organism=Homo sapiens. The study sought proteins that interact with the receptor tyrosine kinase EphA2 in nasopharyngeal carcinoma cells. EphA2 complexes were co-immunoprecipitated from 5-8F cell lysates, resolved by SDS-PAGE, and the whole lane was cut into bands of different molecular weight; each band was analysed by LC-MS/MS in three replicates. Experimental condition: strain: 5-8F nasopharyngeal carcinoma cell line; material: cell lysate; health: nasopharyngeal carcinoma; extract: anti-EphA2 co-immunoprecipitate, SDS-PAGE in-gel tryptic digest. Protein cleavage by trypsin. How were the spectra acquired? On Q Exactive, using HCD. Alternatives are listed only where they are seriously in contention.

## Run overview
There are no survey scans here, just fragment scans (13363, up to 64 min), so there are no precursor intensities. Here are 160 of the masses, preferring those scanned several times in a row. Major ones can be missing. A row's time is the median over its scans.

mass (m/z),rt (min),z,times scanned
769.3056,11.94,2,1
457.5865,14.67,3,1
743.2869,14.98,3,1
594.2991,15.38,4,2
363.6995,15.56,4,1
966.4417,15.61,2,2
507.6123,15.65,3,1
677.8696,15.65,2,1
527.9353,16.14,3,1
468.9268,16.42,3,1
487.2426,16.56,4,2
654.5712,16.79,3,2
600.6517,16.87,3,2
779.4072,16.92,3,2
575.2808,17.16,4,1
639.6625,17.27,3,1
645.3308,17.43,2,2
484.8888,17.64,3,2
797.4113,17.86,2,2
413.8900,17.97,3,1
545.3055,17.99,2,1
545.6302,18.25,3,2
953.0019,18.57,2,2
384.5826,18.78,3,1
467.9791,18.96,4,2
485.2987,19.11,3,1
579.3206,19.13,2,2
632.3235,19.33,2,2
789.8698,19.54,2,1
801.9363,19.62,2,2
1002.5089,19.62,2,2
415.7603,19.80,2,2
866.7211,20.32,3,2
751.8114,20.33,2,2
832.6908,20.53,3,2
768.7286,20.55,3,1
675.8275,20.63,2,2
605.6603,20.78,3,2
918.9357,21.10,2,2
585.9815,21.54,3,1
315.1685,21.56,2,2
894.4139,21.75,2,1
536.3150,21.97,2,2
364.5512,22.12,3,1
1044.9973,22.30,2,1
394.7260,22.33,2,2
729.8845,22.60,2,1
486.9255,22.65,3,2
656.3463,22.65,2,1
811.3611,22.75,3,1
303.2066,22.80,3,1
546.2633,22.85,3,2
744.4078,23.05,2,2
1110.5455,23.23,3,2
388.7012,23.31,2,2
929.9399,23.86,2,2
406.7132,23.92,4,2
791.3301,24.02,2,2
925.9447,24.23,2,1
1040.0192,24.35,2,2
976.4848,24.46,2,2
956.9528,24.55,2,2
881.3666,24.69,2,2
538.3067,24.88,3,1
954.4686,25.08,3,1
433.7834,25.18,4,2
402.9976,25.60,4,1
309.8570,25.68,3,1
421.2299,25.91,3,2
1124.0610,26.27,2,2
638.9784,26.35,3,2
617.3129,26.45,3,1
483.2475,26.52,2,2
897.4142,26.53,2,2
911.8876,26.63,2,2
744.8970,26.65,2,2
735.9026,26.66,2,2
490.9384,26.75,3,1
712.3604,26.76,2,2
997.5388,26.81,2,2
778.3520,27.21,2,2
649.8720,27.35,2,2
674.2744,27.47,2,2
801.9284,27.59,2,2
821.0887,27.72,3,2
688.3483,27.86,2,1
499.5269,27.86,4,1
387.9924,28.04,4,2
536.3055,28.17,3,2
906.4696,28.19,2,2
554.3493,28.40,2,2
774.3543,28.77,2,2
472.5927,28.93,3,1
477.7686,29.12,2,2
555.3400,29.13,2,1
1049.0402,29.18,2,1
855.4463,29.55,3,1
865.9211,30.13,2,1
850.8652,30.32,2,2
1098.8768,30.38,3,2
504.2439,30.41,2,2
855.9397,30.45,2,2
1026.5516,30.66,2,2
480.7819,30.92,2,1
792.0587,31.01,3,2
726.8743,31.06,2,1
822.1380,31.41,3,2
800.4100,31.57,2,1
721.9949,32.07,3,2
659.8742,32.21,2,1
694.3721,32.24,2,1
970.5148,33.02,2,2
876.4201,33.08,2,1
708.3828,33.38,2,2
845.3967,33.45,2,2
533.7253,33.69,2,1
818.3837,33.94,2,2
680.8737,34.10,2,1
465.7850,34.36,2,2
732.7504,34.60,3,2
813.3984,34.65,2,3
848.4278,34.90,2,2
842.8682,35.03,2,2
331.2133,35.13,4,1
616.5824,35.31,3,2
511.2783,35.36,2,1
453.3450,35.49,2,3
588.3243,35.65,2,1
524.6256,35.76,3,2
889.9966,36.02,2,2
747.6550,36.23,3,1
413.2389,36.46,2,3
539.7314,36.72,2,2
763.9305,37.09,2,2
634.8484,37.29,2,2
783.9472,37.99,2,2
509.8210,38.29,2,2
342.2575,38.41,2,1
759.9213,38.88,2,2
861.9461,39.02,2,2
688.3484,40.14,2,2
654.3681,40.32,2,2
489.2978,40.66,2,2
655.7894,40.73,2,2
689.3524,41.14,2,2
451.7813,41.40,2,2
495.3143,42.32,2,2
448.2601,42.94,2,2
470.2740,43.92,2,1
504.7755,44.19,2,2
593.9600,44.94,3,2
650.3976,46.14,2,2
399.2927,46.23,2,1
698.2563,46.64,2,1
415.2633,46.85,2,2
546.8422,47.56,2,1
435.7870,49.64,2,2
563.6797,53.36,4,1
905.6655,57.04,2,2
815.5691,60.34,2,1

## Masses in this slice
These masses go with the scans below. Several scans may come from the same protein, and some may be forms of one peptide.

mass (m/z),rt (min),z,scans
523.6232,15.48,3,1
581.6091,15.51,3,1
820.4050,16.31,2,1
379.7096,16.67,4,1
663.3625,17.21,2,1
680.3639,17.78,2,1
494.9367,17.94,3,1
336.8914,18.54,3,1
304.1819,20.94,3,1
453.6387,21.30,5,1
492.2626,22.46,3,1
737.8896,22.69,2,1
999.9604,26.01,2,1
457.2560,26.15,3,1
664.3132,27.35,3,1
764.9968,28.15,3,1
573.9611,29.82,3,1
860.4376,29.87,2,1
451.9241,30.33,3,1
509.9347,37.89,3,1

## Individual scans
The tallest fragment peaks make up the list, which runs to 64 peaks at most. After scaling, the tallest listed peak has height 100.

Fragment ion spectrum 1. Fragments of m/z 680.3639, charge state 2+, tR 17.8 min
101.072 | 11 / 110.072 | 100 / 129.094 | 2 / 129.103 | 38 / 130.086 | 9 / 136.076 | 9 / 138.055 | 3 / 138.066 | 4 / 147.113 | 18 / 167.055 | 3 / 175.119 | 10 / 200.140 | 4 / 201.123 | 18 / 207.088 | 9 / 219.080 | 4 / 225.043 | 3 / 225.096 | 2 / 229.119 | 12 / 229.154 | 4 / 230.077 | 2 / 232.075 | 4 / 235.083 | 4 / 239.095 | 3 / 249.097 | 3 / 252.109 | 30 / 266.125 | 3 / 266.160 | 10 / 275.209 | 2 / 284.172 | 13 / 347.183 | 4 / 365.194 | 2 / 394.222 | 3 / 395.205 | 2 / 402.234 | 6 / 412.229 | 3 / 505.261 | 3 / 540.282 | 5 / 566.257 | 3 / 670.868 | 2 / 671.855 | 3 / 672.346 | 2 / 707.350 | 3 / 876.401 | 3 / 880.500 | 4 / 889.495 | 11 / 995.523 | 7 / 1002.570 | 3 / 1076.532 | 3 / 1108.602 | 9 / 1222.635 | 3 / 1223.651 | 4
Proposed peptides: {"HNLDNLLQQHK": "99%"}
Protein: Nuclear receptor corepressor 1 (NCOR1, O75376)
Annotation: imm Q (101.072) | imm H (110.072) | y1-18 (129.103) | y1-17 (130.086) | y1 (147.113) | internal LD-28 (201.123) | internal LD (229.119) | internal DN (230.077) | b2-17 (235.083) | b2 (252.109) | internal QH (266.125) | y2-18 (266.160) | y2 (284.172) | b3-18 (347.183) | b3 (365.194) | y3-18 (394.222) | y3-17 (395.205) | y3 (412.229) | y4 (540.282) | p-17^2+ (671.855) | b6 (707.350) | y7 (880.500) | y8 (995.523) | b9 (1076.532) | y9 (1108.602) | y10 (1222.635)

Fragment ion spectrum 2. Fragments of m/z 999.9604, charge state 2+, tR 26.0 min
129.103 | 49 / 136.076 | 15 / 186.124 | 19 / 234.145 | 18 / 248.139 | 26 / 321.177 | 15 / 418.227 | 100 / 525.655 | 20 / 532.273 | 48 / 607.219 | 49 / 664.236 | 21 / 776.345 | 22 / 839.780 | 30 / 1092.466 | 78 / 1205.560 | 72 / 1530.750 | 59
Proposed peptides: {"QFSNM[+15.9949]GLLSQTEDNPSSK": "90%"}
Protein: Trinucleotide repeat-containing gene 6B protein (TNRC6B, Q9UPQ9)
Annotation: y1-18 (129.103) | y2 (234.145) | a2 (248.139) | y3 (321.177) | y4 (418.227) | y5 (532.273) | b5-17 (607.219) | b6-17 (664.236) | y7 (776.345) | y10 (1092.466) | y11 (1205.560)

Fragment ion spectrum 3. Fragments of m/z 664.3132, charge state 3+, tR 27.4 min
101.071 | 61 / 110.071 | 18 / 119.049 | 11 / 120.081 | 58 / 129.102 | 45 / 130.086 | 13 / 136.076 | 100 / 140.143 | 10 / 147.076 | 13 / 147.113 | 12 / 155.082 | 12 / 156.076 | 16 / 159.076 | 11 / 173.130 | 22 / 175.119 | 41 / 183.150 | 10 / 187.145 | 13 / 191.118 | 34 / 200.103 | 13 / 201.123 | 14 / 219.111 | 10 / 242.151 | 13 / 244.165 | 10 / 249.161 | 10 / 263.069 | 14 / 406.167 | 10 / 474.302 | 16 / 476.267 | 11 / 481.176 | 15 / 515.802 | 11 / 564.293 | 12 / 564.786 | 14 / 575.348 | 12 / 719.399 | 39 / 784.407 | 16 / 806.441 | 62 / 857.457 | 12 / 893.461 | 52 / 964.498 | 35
Proposed peptides: {"AFM[+15.9949]DIM[+15.9949]SAQASSGSTSVLR": "99%"}
Protein: RRP12-like protein (RRP12, Q5JTH9)
Annotation: imm Q (101.071) | imm F (120.081) | internal SA (159.076) | y1 (175.119) | a2 (191.118) | internal AQ (200.103) | b2 (219.111) | internal M[+15.9949]D (263.069) | y4 (474.302) | b4 (481.176) | y5 (575.348) | y7 (719.399) | y8 (806.441) | y9 (893.461) | y10 (964.498)

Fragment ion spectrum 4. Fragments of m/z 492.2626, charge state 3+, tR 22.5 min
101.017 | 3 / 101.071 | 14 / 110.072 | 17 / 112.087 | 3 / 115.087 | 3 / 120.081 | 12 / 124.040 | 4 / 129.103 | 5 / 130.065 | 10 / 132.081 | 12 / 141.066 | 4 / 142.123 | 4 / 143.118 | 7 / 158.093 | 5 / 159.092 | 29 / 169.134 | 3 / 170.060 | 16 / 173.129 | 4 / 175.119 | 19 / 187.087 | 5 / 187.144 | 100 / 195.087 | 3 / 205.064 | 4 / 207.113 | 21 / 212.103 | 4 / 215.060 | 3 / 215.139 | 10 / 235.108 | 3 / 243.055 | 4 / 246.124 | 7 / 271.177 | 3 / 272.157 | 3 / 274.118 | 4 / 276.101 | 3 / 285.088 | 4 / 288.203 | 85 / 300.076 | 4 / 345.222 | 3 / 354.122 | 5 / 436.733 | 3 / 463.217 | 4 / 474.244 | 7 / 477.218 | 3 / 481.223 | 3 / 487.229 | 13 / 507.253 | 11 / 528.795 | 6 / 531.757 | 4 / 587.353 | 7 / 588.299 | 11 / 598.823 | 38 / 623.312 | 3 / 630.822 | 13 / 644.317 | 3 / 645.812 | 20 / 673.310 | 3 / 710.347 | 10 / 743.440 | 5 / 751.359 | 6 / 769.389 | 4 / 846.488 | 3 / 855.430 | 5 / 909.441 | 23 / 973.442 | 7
Proposed peptides: {"TLGM[+15.9949]AISERPDLR": "99%"}
Protein: RRP12-like protein (RRP12, Q5JTH9)
Annotation: imm R-17 (112.087) | y1-17 (158.093) | y1 (175.119) | a2 (187.144) | b2 (215.139) | y2-17 (271.177) | b3 (272.157) | internal GM[+15.9949]A (276.101) | y2 (288.203) | y7^2+ (436.733) | y9^2+ (528.795) | y11-64^2+ (598.823) | y11^2+ (630.822) | y7-17 (855.430)

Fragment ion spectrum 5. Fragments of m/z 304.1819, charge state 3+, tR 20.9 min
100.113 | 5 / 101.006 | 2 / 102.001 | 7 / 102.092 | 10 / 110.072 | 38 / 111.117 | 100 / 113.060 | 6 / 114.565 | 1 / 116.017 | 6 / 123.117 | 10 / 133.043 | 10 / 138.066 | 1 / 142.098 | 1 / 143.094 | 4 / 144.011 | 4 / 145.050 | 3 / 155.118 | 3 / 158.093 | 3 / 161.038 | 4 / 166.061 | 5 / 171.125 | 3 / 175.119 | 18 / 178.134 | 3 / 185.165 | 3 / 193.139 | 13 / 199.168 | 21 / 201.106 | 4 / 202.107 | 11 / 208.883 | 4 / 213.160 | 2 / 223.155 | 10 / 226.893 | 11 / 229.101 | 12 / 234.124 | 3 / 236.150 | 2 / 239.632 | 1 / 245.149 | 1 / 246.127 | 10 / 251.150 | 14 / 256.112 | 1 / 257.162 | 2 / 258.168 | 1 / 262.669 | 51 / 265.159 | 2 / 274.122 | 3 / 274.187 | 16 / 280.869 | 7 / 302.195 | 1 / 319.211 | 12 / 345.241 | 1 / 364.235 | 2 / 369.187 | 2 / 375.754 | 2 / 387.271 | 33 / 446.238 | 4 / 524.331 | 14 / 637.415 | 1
Proposed peptides: {"C[+57.0215]LLHIVR": "99%"}
Protein: RRP12-like protein (RRP12, Q5JTH9)
Annotation: imm H (110.072) | a1 (133.043) | y1-17 (158.093) | y1 (175.119) | internal IV-28 (185.165) | internal IV (213.160) | internal LH-28 (223.155) | a2 (246.127) | internal LH (251.150) | b2-18 (256.112) | y2-17 (257.162) | y4^2+ (262.669) | b2 (274.122) | y2 (274.187) | y5^2+ (319.211) | internal LLH (364.235) | y6^2+ (375.754) | y3 (387.271) | y4 (524.331) | y5 (637.415)

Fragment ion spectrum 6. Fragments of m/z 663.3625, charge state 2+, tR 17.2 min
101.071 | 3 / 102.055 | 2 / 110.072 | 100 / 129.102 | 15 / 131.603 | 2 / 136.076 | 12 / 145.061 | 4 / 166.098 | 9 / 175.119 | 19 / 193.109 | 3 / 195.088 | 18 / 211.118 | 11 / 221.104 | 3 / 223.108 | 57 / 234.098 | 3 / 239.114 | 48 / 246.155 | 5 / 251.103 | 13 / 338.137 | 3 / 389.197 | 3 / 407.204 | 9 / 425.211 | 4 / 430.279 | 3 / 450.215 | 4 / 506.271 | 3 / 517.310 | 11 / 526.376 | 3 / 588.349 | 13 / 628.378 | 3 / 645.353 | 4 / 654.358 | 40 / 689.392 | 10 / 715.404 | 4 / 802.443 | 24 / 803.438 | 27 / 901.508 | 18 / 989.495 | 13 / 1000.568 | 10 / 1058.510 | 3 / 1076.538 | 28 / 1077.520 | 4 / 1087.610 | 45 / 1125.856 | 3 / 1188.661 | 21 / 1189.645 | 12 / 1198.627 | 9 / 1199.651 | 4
Proposed peptides: {"HTSVVSSGPSVLR": "99%"}
Protein: Nuclear receptor corepressor 1 (NCOR1, O75376)
Annotation: imm H (110.072) | internal SG (145.061) | y1 (175.119) | a2 (211.118) | b2-18 (221.104) | b2 (239.114) | b4-18 (407.204) | b4 (425.211) | b5-18 (506.271) | y6 (628.378) | p-18^2+ (654.358) | y7 (715.404) | y8 (802.443) | y9 (901.508) | y10 (1000.568) | y11 (1087.610) | y12 (1188.661)

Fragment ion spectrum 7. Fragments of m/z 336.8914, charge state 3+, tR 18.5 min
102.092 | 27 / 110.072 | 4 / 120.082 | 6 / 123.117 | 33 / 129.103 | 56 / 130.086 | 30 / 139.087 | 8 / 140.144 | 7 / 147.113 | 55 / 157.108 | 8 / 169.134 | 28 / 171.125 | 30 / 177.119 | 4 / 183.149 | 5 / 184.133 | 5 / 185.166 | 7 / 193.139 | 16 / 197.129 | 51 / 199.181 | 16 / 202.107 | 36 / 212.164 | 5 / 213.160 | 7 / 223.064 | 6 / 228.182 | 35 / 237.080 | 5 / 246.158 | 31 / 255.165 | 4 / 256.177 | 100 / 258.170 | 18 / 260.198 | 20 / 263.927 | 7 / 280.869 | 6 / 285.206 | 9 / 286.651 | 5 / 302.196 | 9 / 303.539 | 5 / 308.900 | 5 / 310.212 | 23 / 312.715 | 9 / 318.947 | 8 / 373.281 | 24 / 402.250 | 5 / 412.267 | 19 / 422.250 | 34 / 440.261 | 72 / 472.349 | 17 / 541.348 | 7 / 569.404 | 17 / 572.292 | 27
Proposed peptides: {"RVPSPVLIK": "99%"}
Protein: RRP12-like protein (RRP12, Q5JTH9)
Annotation: y1-18 (129.103) | y1-17 (130.086) | y1 (147.113) | internal VP-28 (169.134) | b3^2+ (177.119) | internal VL-28 (185.166) | internal VP (197.129) | internal VL (213.160) | a2 (228.182) | b2 (256.177) | y2 (260.198) | y5^2+ (285.206) | internal PVL (310.212) | y3 (373.281) | a4 (412.267) | b4-18 (422.250) | b4 (440.261) | y4 (472.349) | y5 (569.404)

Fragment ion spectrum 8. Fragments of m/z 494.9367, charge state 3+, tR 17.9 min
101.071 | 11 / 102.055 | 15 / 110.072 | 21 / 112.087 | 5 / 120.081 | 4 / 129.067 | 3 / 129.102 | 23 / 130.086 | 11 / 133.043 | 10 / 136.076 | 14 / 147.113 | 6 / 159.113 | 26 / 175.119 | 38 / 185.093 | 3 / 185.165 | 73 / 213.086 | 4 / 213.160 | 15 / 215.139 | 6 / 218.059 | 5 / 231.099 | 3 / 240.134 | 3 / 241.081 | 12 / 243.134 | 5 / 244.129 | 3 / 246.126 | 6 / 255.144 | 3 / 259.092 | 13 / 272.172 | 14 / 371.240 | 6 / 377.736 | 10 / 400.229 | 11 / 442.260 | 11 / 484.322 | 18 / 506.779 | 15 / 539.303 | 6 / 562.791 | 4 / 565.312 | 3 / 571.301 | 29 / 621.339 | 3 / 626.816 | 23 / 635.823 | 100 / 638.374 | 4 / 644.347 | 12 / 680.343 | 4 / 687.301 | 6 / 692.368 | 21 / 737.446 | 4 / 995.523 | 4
Proposed peptides: {"VIEEEEVVRPQR": "99%"}
Protein: NFX1-type zinc finger-containing protein 1 (ZNFX1, Q9P2E3)
Annotation: imm Q (101.071) | imm E (102.055) | imm R-17 (112.087) | y1 (175.119) | a2 (185.165) | b2 (213.160) | internal IE-28 (215.139) | internal EE-28 (231.099) | internal EE-18 (241.081) | internal IE (243.134) | internal EE (259.092) | y6^2+ (377.736) | y3 (400.229) | y7^2+ (442.260) | y8^2+ (506.779) | y4-17 (539.303) | y9-17^2+ (562.791) | y9^2+ (571.301) | y10-18^2+ (626.816) | y10^2+ (635.823) | y5-17 (638.374) | y11^2+ (692.368) | y6-17 (737.446) | y8-17 (995.523)

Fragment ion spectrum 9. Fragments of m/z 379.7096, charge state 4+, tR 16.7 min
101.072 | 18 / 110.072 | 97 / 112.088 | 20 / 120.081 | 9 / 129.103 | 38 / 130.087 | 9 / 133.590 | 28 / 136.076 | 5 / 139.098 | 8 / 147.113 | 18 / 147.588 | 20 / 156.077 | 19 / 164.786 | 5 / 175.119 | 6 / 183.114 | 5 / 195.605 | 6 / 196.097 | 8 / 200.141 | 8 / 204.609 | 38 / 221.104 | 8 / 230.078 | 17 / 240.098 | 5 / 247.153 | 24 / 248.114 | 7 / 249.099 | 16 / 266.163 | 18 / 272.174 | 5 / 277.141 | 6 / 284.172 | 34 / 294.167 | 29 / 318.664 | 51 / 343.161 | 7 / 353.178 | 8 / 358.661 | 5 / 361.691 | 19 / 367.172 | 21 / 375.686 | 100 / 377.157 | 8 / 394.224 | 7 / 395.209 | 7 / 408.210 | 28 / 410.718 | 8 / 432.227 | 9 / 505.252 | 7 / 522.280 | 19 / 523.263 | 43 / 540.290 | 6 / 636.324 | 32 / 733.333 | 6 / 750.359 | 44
Against scan 1, this peptide measures about 156.10 Da heavier. Recurring here: scan 1's y1, y2 and y4. Moved by the same mass: scan 1's b2 to 408.210 (b3 here).
Proposed peptides: {"RHNLDNLLQQHK": "99%"}
Protein: Nuclear receptor corepressor 1 (NCOR1, O75376)
Annotation: imm Q (101.072) | imm H (110.072) | imm R-17 (112.088) | y1-18 (129.103) | y1-17 (130.087) | y1 (147.113) | b2^2+ (147.588) | b3-18^2+ (195.605) | b3-17^2+ (196.097) | b3^2+ (204.609) | internal DN (230.078) | y2-18 (266.163) | b2-17 (277.141) | y2 (284.172) | b2 (294.167) | b5^2+ (318.664) | internal NLD (343.161) | b6-17^2+ (367.172) | b6^2+ (375.686) | y3-17 (395.209) | b3 (408.210) | b7^2+ (432.227) | y4-18 (522.280) | y4-17 (523.263) | y4 (540.290) | b5 (636.324) | b6-17 (733.333) | b6 (750.359)

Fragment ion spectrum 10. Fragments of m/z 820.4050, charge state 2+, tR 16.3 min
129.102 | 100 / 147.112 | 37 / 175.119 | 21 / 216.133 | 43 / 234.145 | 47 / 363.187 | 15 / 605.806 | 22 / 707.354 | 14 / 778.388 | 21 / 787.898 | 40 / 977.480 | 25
Proposed peptides: {"SKAM[+15.9949]DLAQAGSTVESK isolated at M+1": "90%"}
Protein: RRP12-like protein (RRP12, Q5JTH9)
Annotation: y1-18 (129.102) | y1 (147.112) | b2 (216.133) | y2 (234.145) | y3 (363.187) | y7 (707.354) | y8 (778.388) | p-64^2+ (787.898) | y10 (977.480)

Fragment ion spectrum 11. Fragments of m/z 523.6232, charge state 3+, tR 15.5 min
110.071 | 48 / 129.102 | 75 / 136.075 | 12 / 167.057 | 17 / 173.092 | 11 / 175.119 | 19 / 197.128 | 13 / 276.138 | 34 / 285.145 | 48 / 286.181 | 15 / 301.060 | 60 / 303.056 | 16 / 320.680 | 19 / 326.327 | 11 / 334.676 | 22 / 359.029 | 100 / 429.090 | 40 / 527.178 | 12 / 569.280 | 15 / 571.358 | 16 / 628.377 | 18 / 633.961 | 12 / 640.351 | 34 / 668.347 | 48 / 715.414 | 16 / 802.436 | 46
Compared with scan 6, this peptide measures about 243.14 Da heavier. The peaks in common include scan 6's y1, y6, y7 and y8. Shifted by that mass: scan 6's b4 to 668.347 (b6 here).
Proposed peptides: {"SRHTSVVSSGPSVLR": "99%"}
Protein: Nuclear receptor corepressor 1 (NCOR1, O75376)
Annotation: imm H (110.071) | y1 (175.119) | b5-18^2+ (276.138) | b5^2+ (285.145) | y5^2+ (286.181) | b6^2+ (334.676) | b5 (569.280) | y5 (571.358) | y6 (628.377) | a6 (640.351) | b6 (668.347) | y7 (715.414) | y8 (802.436)

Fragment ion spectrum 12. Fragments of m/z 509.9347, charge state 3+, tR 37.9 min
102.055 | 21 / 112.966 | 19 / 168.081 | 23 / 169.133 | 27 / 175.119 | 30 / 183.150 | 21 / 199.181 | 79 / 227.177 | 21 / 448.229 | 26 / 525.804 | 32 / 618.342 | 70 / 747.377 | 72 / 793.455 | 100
Proposed peptides: {"ESPVSAPLEGLIC[+57.0215]R": "90%"}
Protein: Nuclear receptor corepressor 1 (NCOR1, O75376)
Annotation: a1 (102.055) | y2^2+ (168.081) | y1 (175.119) | internal LI-28 (199.181) | internal LI (227.177) | y3 (448.229) | y5 (618.342) | y6 (747.377)

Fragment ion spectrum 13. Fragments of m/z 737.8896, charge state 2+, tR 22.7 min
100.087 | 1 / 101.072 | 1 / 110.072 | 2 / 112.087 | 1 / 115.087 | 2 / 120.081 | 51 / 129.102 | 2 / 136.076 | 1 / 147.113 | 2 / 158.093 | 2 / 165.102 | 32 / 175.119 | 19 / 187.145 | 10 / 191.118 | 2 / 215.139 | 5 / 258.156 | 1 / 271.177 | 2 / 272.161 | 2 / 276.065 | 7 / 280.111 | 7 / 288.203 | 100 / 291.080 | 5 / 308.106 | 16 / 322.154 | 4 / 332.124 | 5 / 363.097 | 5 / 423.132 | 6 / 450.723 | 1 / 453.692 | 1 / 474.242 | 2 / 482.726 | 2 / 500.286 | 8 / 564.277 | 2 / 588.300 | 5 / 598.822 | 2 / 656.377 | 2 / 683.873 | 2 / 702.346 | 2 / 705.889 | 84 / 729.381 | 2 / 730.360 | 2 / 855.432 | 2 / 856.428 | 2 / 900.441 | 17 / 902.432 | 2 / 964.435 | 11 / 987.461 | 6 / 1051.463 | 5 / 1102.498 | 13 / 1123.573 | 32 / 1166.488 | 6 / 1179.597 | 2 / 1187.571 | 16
Same neutral mass as scan 4, in a different charge state and at about the same time. The peaks in common include scan 4's b2, b3, y1 and y2.
Proposed peptides: {"TLGM[+15.9949]AISERPDLR": "99%"}
Protein: RRP12-like protein (RRP12, Q5JTH9)
Annotation: imm R-17 (112.087) | y1-17 (158.093) | y1 (175.119) | a2 (187.145) | b2 (215.139) | y2-17 (271.177) | b3 (272.161) | y2 (288.203) | y4 (500.286) | p-64^2+ (705.889) | p-17^2+ (729.381) | y7-17 (855.432) | y7-17 M+1 (856.428) | b11-64 (1123.573) | b11 (1187.571)

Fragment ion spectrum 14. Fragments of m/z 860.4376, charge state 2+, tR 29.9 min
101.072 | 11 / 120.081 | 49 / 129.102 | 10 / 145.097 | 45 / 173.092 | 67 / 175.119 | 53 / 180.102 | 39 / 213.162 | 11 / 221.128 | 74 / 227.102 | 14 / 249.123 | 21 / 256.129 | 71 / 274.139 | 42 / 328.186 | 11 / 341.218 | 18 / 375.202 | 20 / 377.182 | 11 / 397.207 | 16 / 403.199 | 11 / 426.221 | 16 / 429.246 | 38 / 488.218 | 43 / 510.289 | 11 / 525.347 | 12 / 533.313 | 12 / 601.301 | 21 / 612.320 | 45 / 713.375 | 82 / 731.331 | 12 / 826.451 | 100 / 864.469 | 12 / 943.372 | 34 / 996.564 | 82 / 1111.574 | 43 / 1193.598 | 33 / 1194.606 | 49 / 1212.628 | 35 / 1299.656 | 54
Proposed peptides: {"TATFSTDGILTSVNHR": "99%"}
Protein: Cytoplasmic dynein 2 intermediate chain 1 (DYNC2I1, Q8WVS4)
Annotation: imm F (120.081) | a2 (145.097) | b2 (173.092) | y1 (175.119) | internal TF-28 (221.128) | internal TF (249.123) | b3-18 (256.129) | b3 (274.139) | b4-18 (403.199) | y3 (426.221) | y5 (612.320) | y6 (713.375) | y7 (826.451) | y9 (996.564) | y10 (1111.574) | y11-18 (1194.606) | y11 (1212.628) | y12 (1299.656)

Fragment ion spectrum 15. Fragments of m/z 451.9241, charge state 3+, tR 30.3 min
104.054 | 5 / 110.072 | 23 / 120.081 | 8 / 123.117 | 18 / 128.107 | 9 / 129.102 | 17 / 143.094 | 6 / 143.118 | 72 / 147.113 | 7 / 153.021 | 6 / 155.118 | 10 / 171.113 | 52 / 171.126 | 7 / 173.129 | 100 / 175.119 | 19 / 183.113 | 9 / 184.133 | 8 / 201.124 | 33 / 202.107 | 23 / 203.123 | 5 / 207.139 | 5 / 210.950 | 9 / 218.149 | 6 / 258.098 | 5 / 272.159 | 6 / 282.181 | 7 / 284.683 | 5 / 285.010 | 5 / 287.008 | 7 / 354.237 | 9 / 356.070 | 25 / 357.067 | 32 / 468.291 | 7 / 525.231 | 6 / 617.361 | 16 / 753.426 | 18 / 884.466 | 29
Proposed peptides: {"VAVTVMDVAHLAK": "99%"}
Protein: RRP12-like protein (RRP12, Q5JTH9)
Annotation: imm M (104.054) | imm H (110.072) | y1-18 (129.102) | a2 (143.118) | y1 (147.113) | b2 (171.113) | y2-17 (201.124) | y2 (218.149) | internal AVT (272.159) | y4 (468.291) | y7 (753.426) | y8 (884.466)

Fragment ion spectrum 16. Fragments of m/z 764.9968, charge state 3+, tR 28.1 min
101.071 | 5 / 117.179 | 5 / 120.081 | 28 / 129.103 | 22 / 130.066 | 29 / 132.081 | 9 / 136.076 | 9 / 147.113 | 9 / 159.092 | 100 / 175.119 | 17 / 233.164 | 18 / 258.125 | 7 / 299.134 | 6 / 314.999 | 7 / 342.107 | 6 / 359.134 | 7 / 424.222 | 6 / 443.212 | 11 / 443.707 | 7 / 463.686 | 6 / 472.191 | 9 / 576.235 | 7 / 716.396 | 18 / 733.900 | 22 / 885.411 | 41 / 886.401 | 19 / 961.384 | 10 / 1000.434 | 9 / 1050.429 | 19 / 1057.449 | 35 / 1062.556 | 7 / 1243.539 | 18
Proposed peptides: {"KM[+15.9949]DIDDGTSAWGDPNSYNYK": "90%"}
Protein: Trinucleotide repeat-containing gene 6B protein (TNRC6B, Q9UPQ9)
Annotation: y1-18 (129.103) | imm Y (136.076) | y1 (147.113) | imm W (159.092) | b2-18 (258.125) | internal PNS (299.134) | internal WGD (359.134) | y3 (424.222) | y7^2+ (443.212) | y7 (885.411) | b9-18 (961.384) | y8 (1000.434) | b10 (1050.429) | y9 (1057.449) | y10 (1243.539)

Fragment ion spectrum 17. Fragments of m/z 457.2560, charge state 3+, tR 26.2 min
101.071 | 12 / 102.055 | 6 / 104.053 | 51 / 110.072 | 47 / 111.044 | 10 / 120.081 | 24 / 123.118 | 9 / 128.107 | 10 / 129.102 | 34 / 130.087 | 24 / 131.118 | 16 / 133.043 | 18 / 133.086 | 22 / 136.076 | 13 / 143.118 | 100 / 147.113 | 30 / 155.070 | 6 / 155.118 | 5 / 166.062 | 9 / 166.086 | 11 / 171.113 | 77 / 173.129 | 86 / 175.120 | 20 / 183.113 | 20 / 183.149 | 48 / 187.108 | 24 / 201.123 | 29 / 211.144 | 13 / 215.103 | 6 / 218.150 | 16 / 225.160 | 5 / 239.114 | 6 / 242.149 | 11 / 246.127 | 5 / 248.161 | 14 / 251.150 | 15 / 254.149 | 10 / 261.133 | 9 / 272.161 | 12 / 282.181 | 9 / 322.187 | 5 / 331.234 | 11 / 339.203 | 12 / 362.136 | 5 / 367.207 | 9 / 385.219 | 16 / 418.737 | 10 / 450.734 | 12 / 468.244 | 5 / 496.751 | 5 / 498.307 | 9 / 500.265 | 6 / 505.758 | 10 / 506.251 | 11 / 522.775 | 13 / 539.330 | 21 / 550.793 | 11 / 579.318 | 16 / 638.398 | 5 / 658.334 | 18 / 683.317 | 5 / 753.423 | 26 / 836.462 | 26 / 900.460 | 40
Compared with scan 15, the neutral mass is about 16.00 Da heavier. The peaks in common include scan 15's b2, y1, y2 and y7. Moved by the same mass: scan 15's y8 to 900.460.
Proposed peptides: {"VAVTVM[+15.9949]DVAHLAK": "99%"}
Protein: RRP12-like protein (RRP12, Q5JTH9)
Annotation: imm M (104.053) | imm H (110.072) | y1-18 (129.102) | y1-17 (130.087) | a2 (143.118) | y1 (147.113) | b2 (171.113) | internal DV-28 (187.108) | y2-17 (201.123) | internal DV (215.103) | y2 (218.150) | internal HL (251.150) | internal AVT-18 (254.149) | internal AVT (272.161) | internal AHL (322.187) | y3 (331.234) | internal VM[+15.9949]D (362.136) | y8-64^2+ (418.737) | y8^2+ (450.734) | y9^2+ (500.265) | y5 (539.330) | y10^2+ (550.793) | y6 (638.398) | y7 (753.423) | y8-64 (836.462) | y8 (900.460)

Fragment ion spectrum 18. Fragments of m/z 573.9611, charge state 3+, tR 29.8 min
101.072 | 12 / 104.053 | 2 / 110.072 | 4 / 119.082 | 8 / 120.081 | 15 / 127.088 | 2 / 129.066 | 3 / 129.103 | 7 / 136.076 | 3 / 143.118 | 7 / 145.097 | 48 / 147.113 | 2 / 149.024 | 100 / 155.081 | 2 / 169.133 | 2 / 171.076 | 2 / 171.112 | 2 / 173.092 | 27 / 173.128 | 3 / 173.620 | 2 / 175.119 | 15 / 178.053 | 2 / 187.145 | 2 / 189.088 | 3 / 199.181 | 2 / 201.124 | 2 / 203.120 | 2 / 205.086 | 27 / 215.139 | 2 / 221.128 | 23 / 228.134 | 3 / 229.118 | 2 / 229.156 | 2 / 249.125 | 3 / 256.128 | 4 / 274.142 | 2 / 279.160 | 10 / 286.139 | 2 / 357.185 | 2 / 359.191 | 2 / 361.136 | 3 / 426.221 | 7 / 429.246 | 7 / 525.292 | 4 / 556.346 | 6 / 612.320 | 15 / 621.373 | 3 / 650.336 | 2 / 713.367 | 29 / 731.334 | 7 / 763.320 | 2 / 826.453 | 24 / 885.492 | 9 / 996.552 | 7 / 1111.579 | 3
The same neutral mass as scan 14, at another charge and at about the same time. The peaks in common include scan 14's b3, y1, y3, y5, y6, y7, y9 and y10.
Proposed peptides: {"TATFSTDGILTSVNHR": "99%"}
Protein: Cytoplasmic dynein 2 intermediate chain 1 (DYNC2I1, Q8WVS4)
Annotation: imm H (110.072) | imm F (120.081) | internal GI-28 (143.118) | a2 (145.097) | b2-18 (155.081) | internal ST-18 (171.076) | internal GI (171.112) | b2 (173.092) | y1 (175.119) | internal LT-28 (187.145) | internal ST (189.088) | internal LT (215.139) | internal TF-28 (221.128) | internal TF (249.125) | b3-18 (256.128) | b3 (274.142) | internal DGI (286.139) | y6^2+ (357.185) | internal STDG (361.136) | y3 (426.221) | y4 (525.292) | y5 (612.320) | y12^2+ (650.336) | y6 (713.367) | b8-18 (763.320) | y7 (826.453) | y9 (996.552) | y10 (1111.579)

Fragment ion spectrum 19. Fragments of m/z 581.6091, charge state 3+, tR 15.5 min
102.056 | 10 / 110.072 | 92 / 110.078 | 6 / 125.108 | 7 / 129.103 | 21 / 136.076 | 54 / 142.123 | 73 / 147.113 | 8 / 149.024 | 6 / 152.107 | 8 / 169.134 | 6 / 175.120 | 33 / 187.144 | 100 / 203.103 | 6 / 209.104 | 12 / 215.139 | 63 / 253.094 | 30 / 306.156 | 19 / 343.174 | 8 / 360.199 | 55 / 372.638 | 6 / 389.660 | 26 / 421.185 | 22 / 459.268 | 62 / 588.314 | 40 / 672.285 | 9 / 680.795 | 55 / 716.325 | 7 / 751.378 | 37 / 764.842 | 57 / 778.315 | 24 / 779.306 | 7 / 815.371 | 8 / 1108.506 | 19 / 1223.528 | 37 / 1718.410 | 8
Proposed peptides: {"ITPAHDQNDYEVGQR": "99%"}
Protein: Valine--tRNA ligase (VARS1, P26640)
Annotation: imm E (102.056) | imm H (110.072) | imm Y (136.076) | y1 (175.120) | a2 (187.144) | internal AH (209.104) | b2 (215.139) | internal HD (253.094) | internal PAH (306.156) | y3-17 (343.174) | y3 (360.199) | internal PAHD (421.185) | y4 (459.268) | y5 (588.314) | y11-17^2+ (672.285) | y11^2+ (680.795) | y12^2+ (716.325) | y6 (751.378) | y13^2+ (764.842) | y14^2+ (815.371) | y9 (1108.506) | y10 (1223.528)

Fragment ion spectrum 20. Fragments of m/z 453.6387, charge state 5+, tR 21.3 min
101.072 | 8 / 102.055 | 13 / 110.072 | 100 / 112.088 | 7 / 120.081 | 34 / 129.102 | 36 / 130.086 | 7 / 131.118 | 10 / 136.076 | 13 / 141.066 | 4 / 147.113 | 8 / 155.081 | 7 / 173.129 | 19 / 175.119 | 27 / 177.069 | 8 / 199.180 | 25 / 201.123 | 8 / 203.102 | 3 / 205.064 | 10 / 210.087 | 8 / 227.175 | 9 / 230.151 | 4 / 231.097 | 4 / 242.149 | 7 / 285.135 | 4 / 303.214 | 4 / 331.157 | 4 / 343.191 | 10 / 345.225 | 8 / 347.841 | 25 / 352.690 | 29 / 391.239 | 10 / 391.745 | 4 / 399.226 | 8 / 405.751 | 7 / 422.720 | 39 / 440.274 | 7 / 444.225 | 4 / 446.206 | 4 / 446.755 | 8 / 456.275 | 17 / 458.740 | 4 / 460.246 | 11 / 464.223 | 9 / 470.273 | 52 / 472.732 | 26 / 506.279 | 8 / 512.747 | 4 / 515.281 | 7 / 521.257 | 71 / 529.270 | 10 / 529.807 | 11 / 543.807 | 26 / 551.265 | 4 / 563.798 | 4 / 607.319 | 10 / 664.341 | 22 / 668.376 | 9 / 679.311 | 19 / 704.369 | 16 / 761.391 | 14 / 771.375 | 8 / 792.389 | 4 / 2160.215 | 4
Proposed peptides: {"RRPSLLSEFHPGSDRPQER": "99%"}
Protein: Nuclear receptor corepressor 1 (NCOR1, O75376)
Annotation: imm Q (101.072) | imm E (102.055) | imm H (110.072) | imm R-17 (112.088) | imm F (120.081) | internal PG (155.081) | internal SL-28 (173.129) | y1 (175.119) | internal LL-28 (199.180) | internal SL (201.123) | internal LL (227.175) | internal FH (285.135) | y5^2+ (343.191) | y9^3+ (347.841) | b7^2+ (405.751) | y7^2+ (444.225) | y8-17^2+ (464.223) | b8^2+ (470.273) | y8^2+ (472.732) | y9-17^2+ (512.747) | y9^2+ (521.257) | y4 (529.270) | b9^2+ (543.807)

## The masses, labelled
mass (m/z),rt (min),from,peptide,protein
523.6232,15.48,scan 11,SRHTSVVSSGPSVLR,NCOR1
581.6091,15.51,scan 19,ITPAHDQNDYEVGQR,VARS1
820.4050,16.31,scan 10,SKAM[+15.9949]DLAQAGSTVESK isolated at M+1,RRP12
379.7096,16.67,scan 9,RHNLDNLLQQHK,NCOR1
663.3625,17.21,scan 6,HTSVVSSGPSVLR,NCOR1
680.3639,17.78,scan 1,HNLDNLLQQHK,NCOR1
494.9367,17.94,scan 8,VIEEEEVVRPQR,ZNFX1
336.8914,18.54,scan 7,RVPSPVLIK,RRP12
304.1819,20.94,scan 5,C[+57.0215]LLHIVR,RRP12
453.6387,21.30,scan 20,RRPSLLSEFHPGSDRPQER,NCOR1
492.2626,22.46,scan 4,TLGM[+15.9949]AISERPDLR,RRP12
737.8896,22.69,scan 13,TLGM[+15.9949]AISERPDLR,RRP12
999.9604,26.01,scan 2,QFSNM[+15.9949]GLLSQTEDNPSSK,TNRC6B
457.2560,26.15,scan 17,VAVTVM[+15.9949]DVAHLAK,RRP12
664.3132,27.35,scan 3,AFM[+15.9949]DIM[+15.9949]SAQASSGSTSVLR,RRP12
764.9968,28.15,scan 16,KM[+15.9949]DIDDGTSAWGDPNSYNYK,TNRC6B
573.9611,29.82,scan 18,TATFSTDGILTSVNHR,DYNC2I1
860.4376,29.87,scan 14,TATFSTDGILTSVNHR,DYNC2I1
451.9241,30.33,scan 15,VAVTVMDVAHLAK,RRP12
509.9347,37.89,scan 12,ESPVSAPLEGLIC[+57.0215]R,NCOR1

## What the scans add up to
- Scans 1, 6, 9, 11, 12 and 20: 6 peptides of Nuclear receptor corepressor 1 (NCOR1, O75376). These scans cover residues 67-85, 672-683, 1262-1275 and 1446-1460 of its 2440 residues.
- Scans 2 and 16: 2 peptides of Trinucleotide repeat-containing gene 6B protein (TNRC6B, Q9UPQ9). These scans cover residues 886-905 and 1065-1082 of its 1833 residues.
- Scans 3, 4, 5, 7, 10, 13, 15 and 17: 6 peptides of RRP12-like protein (RRP12, Q5JTH9). These scans cover residues 177-185, 193-211, 598-613, 646-658, 839-845 and 968-980 of its 1297 residues.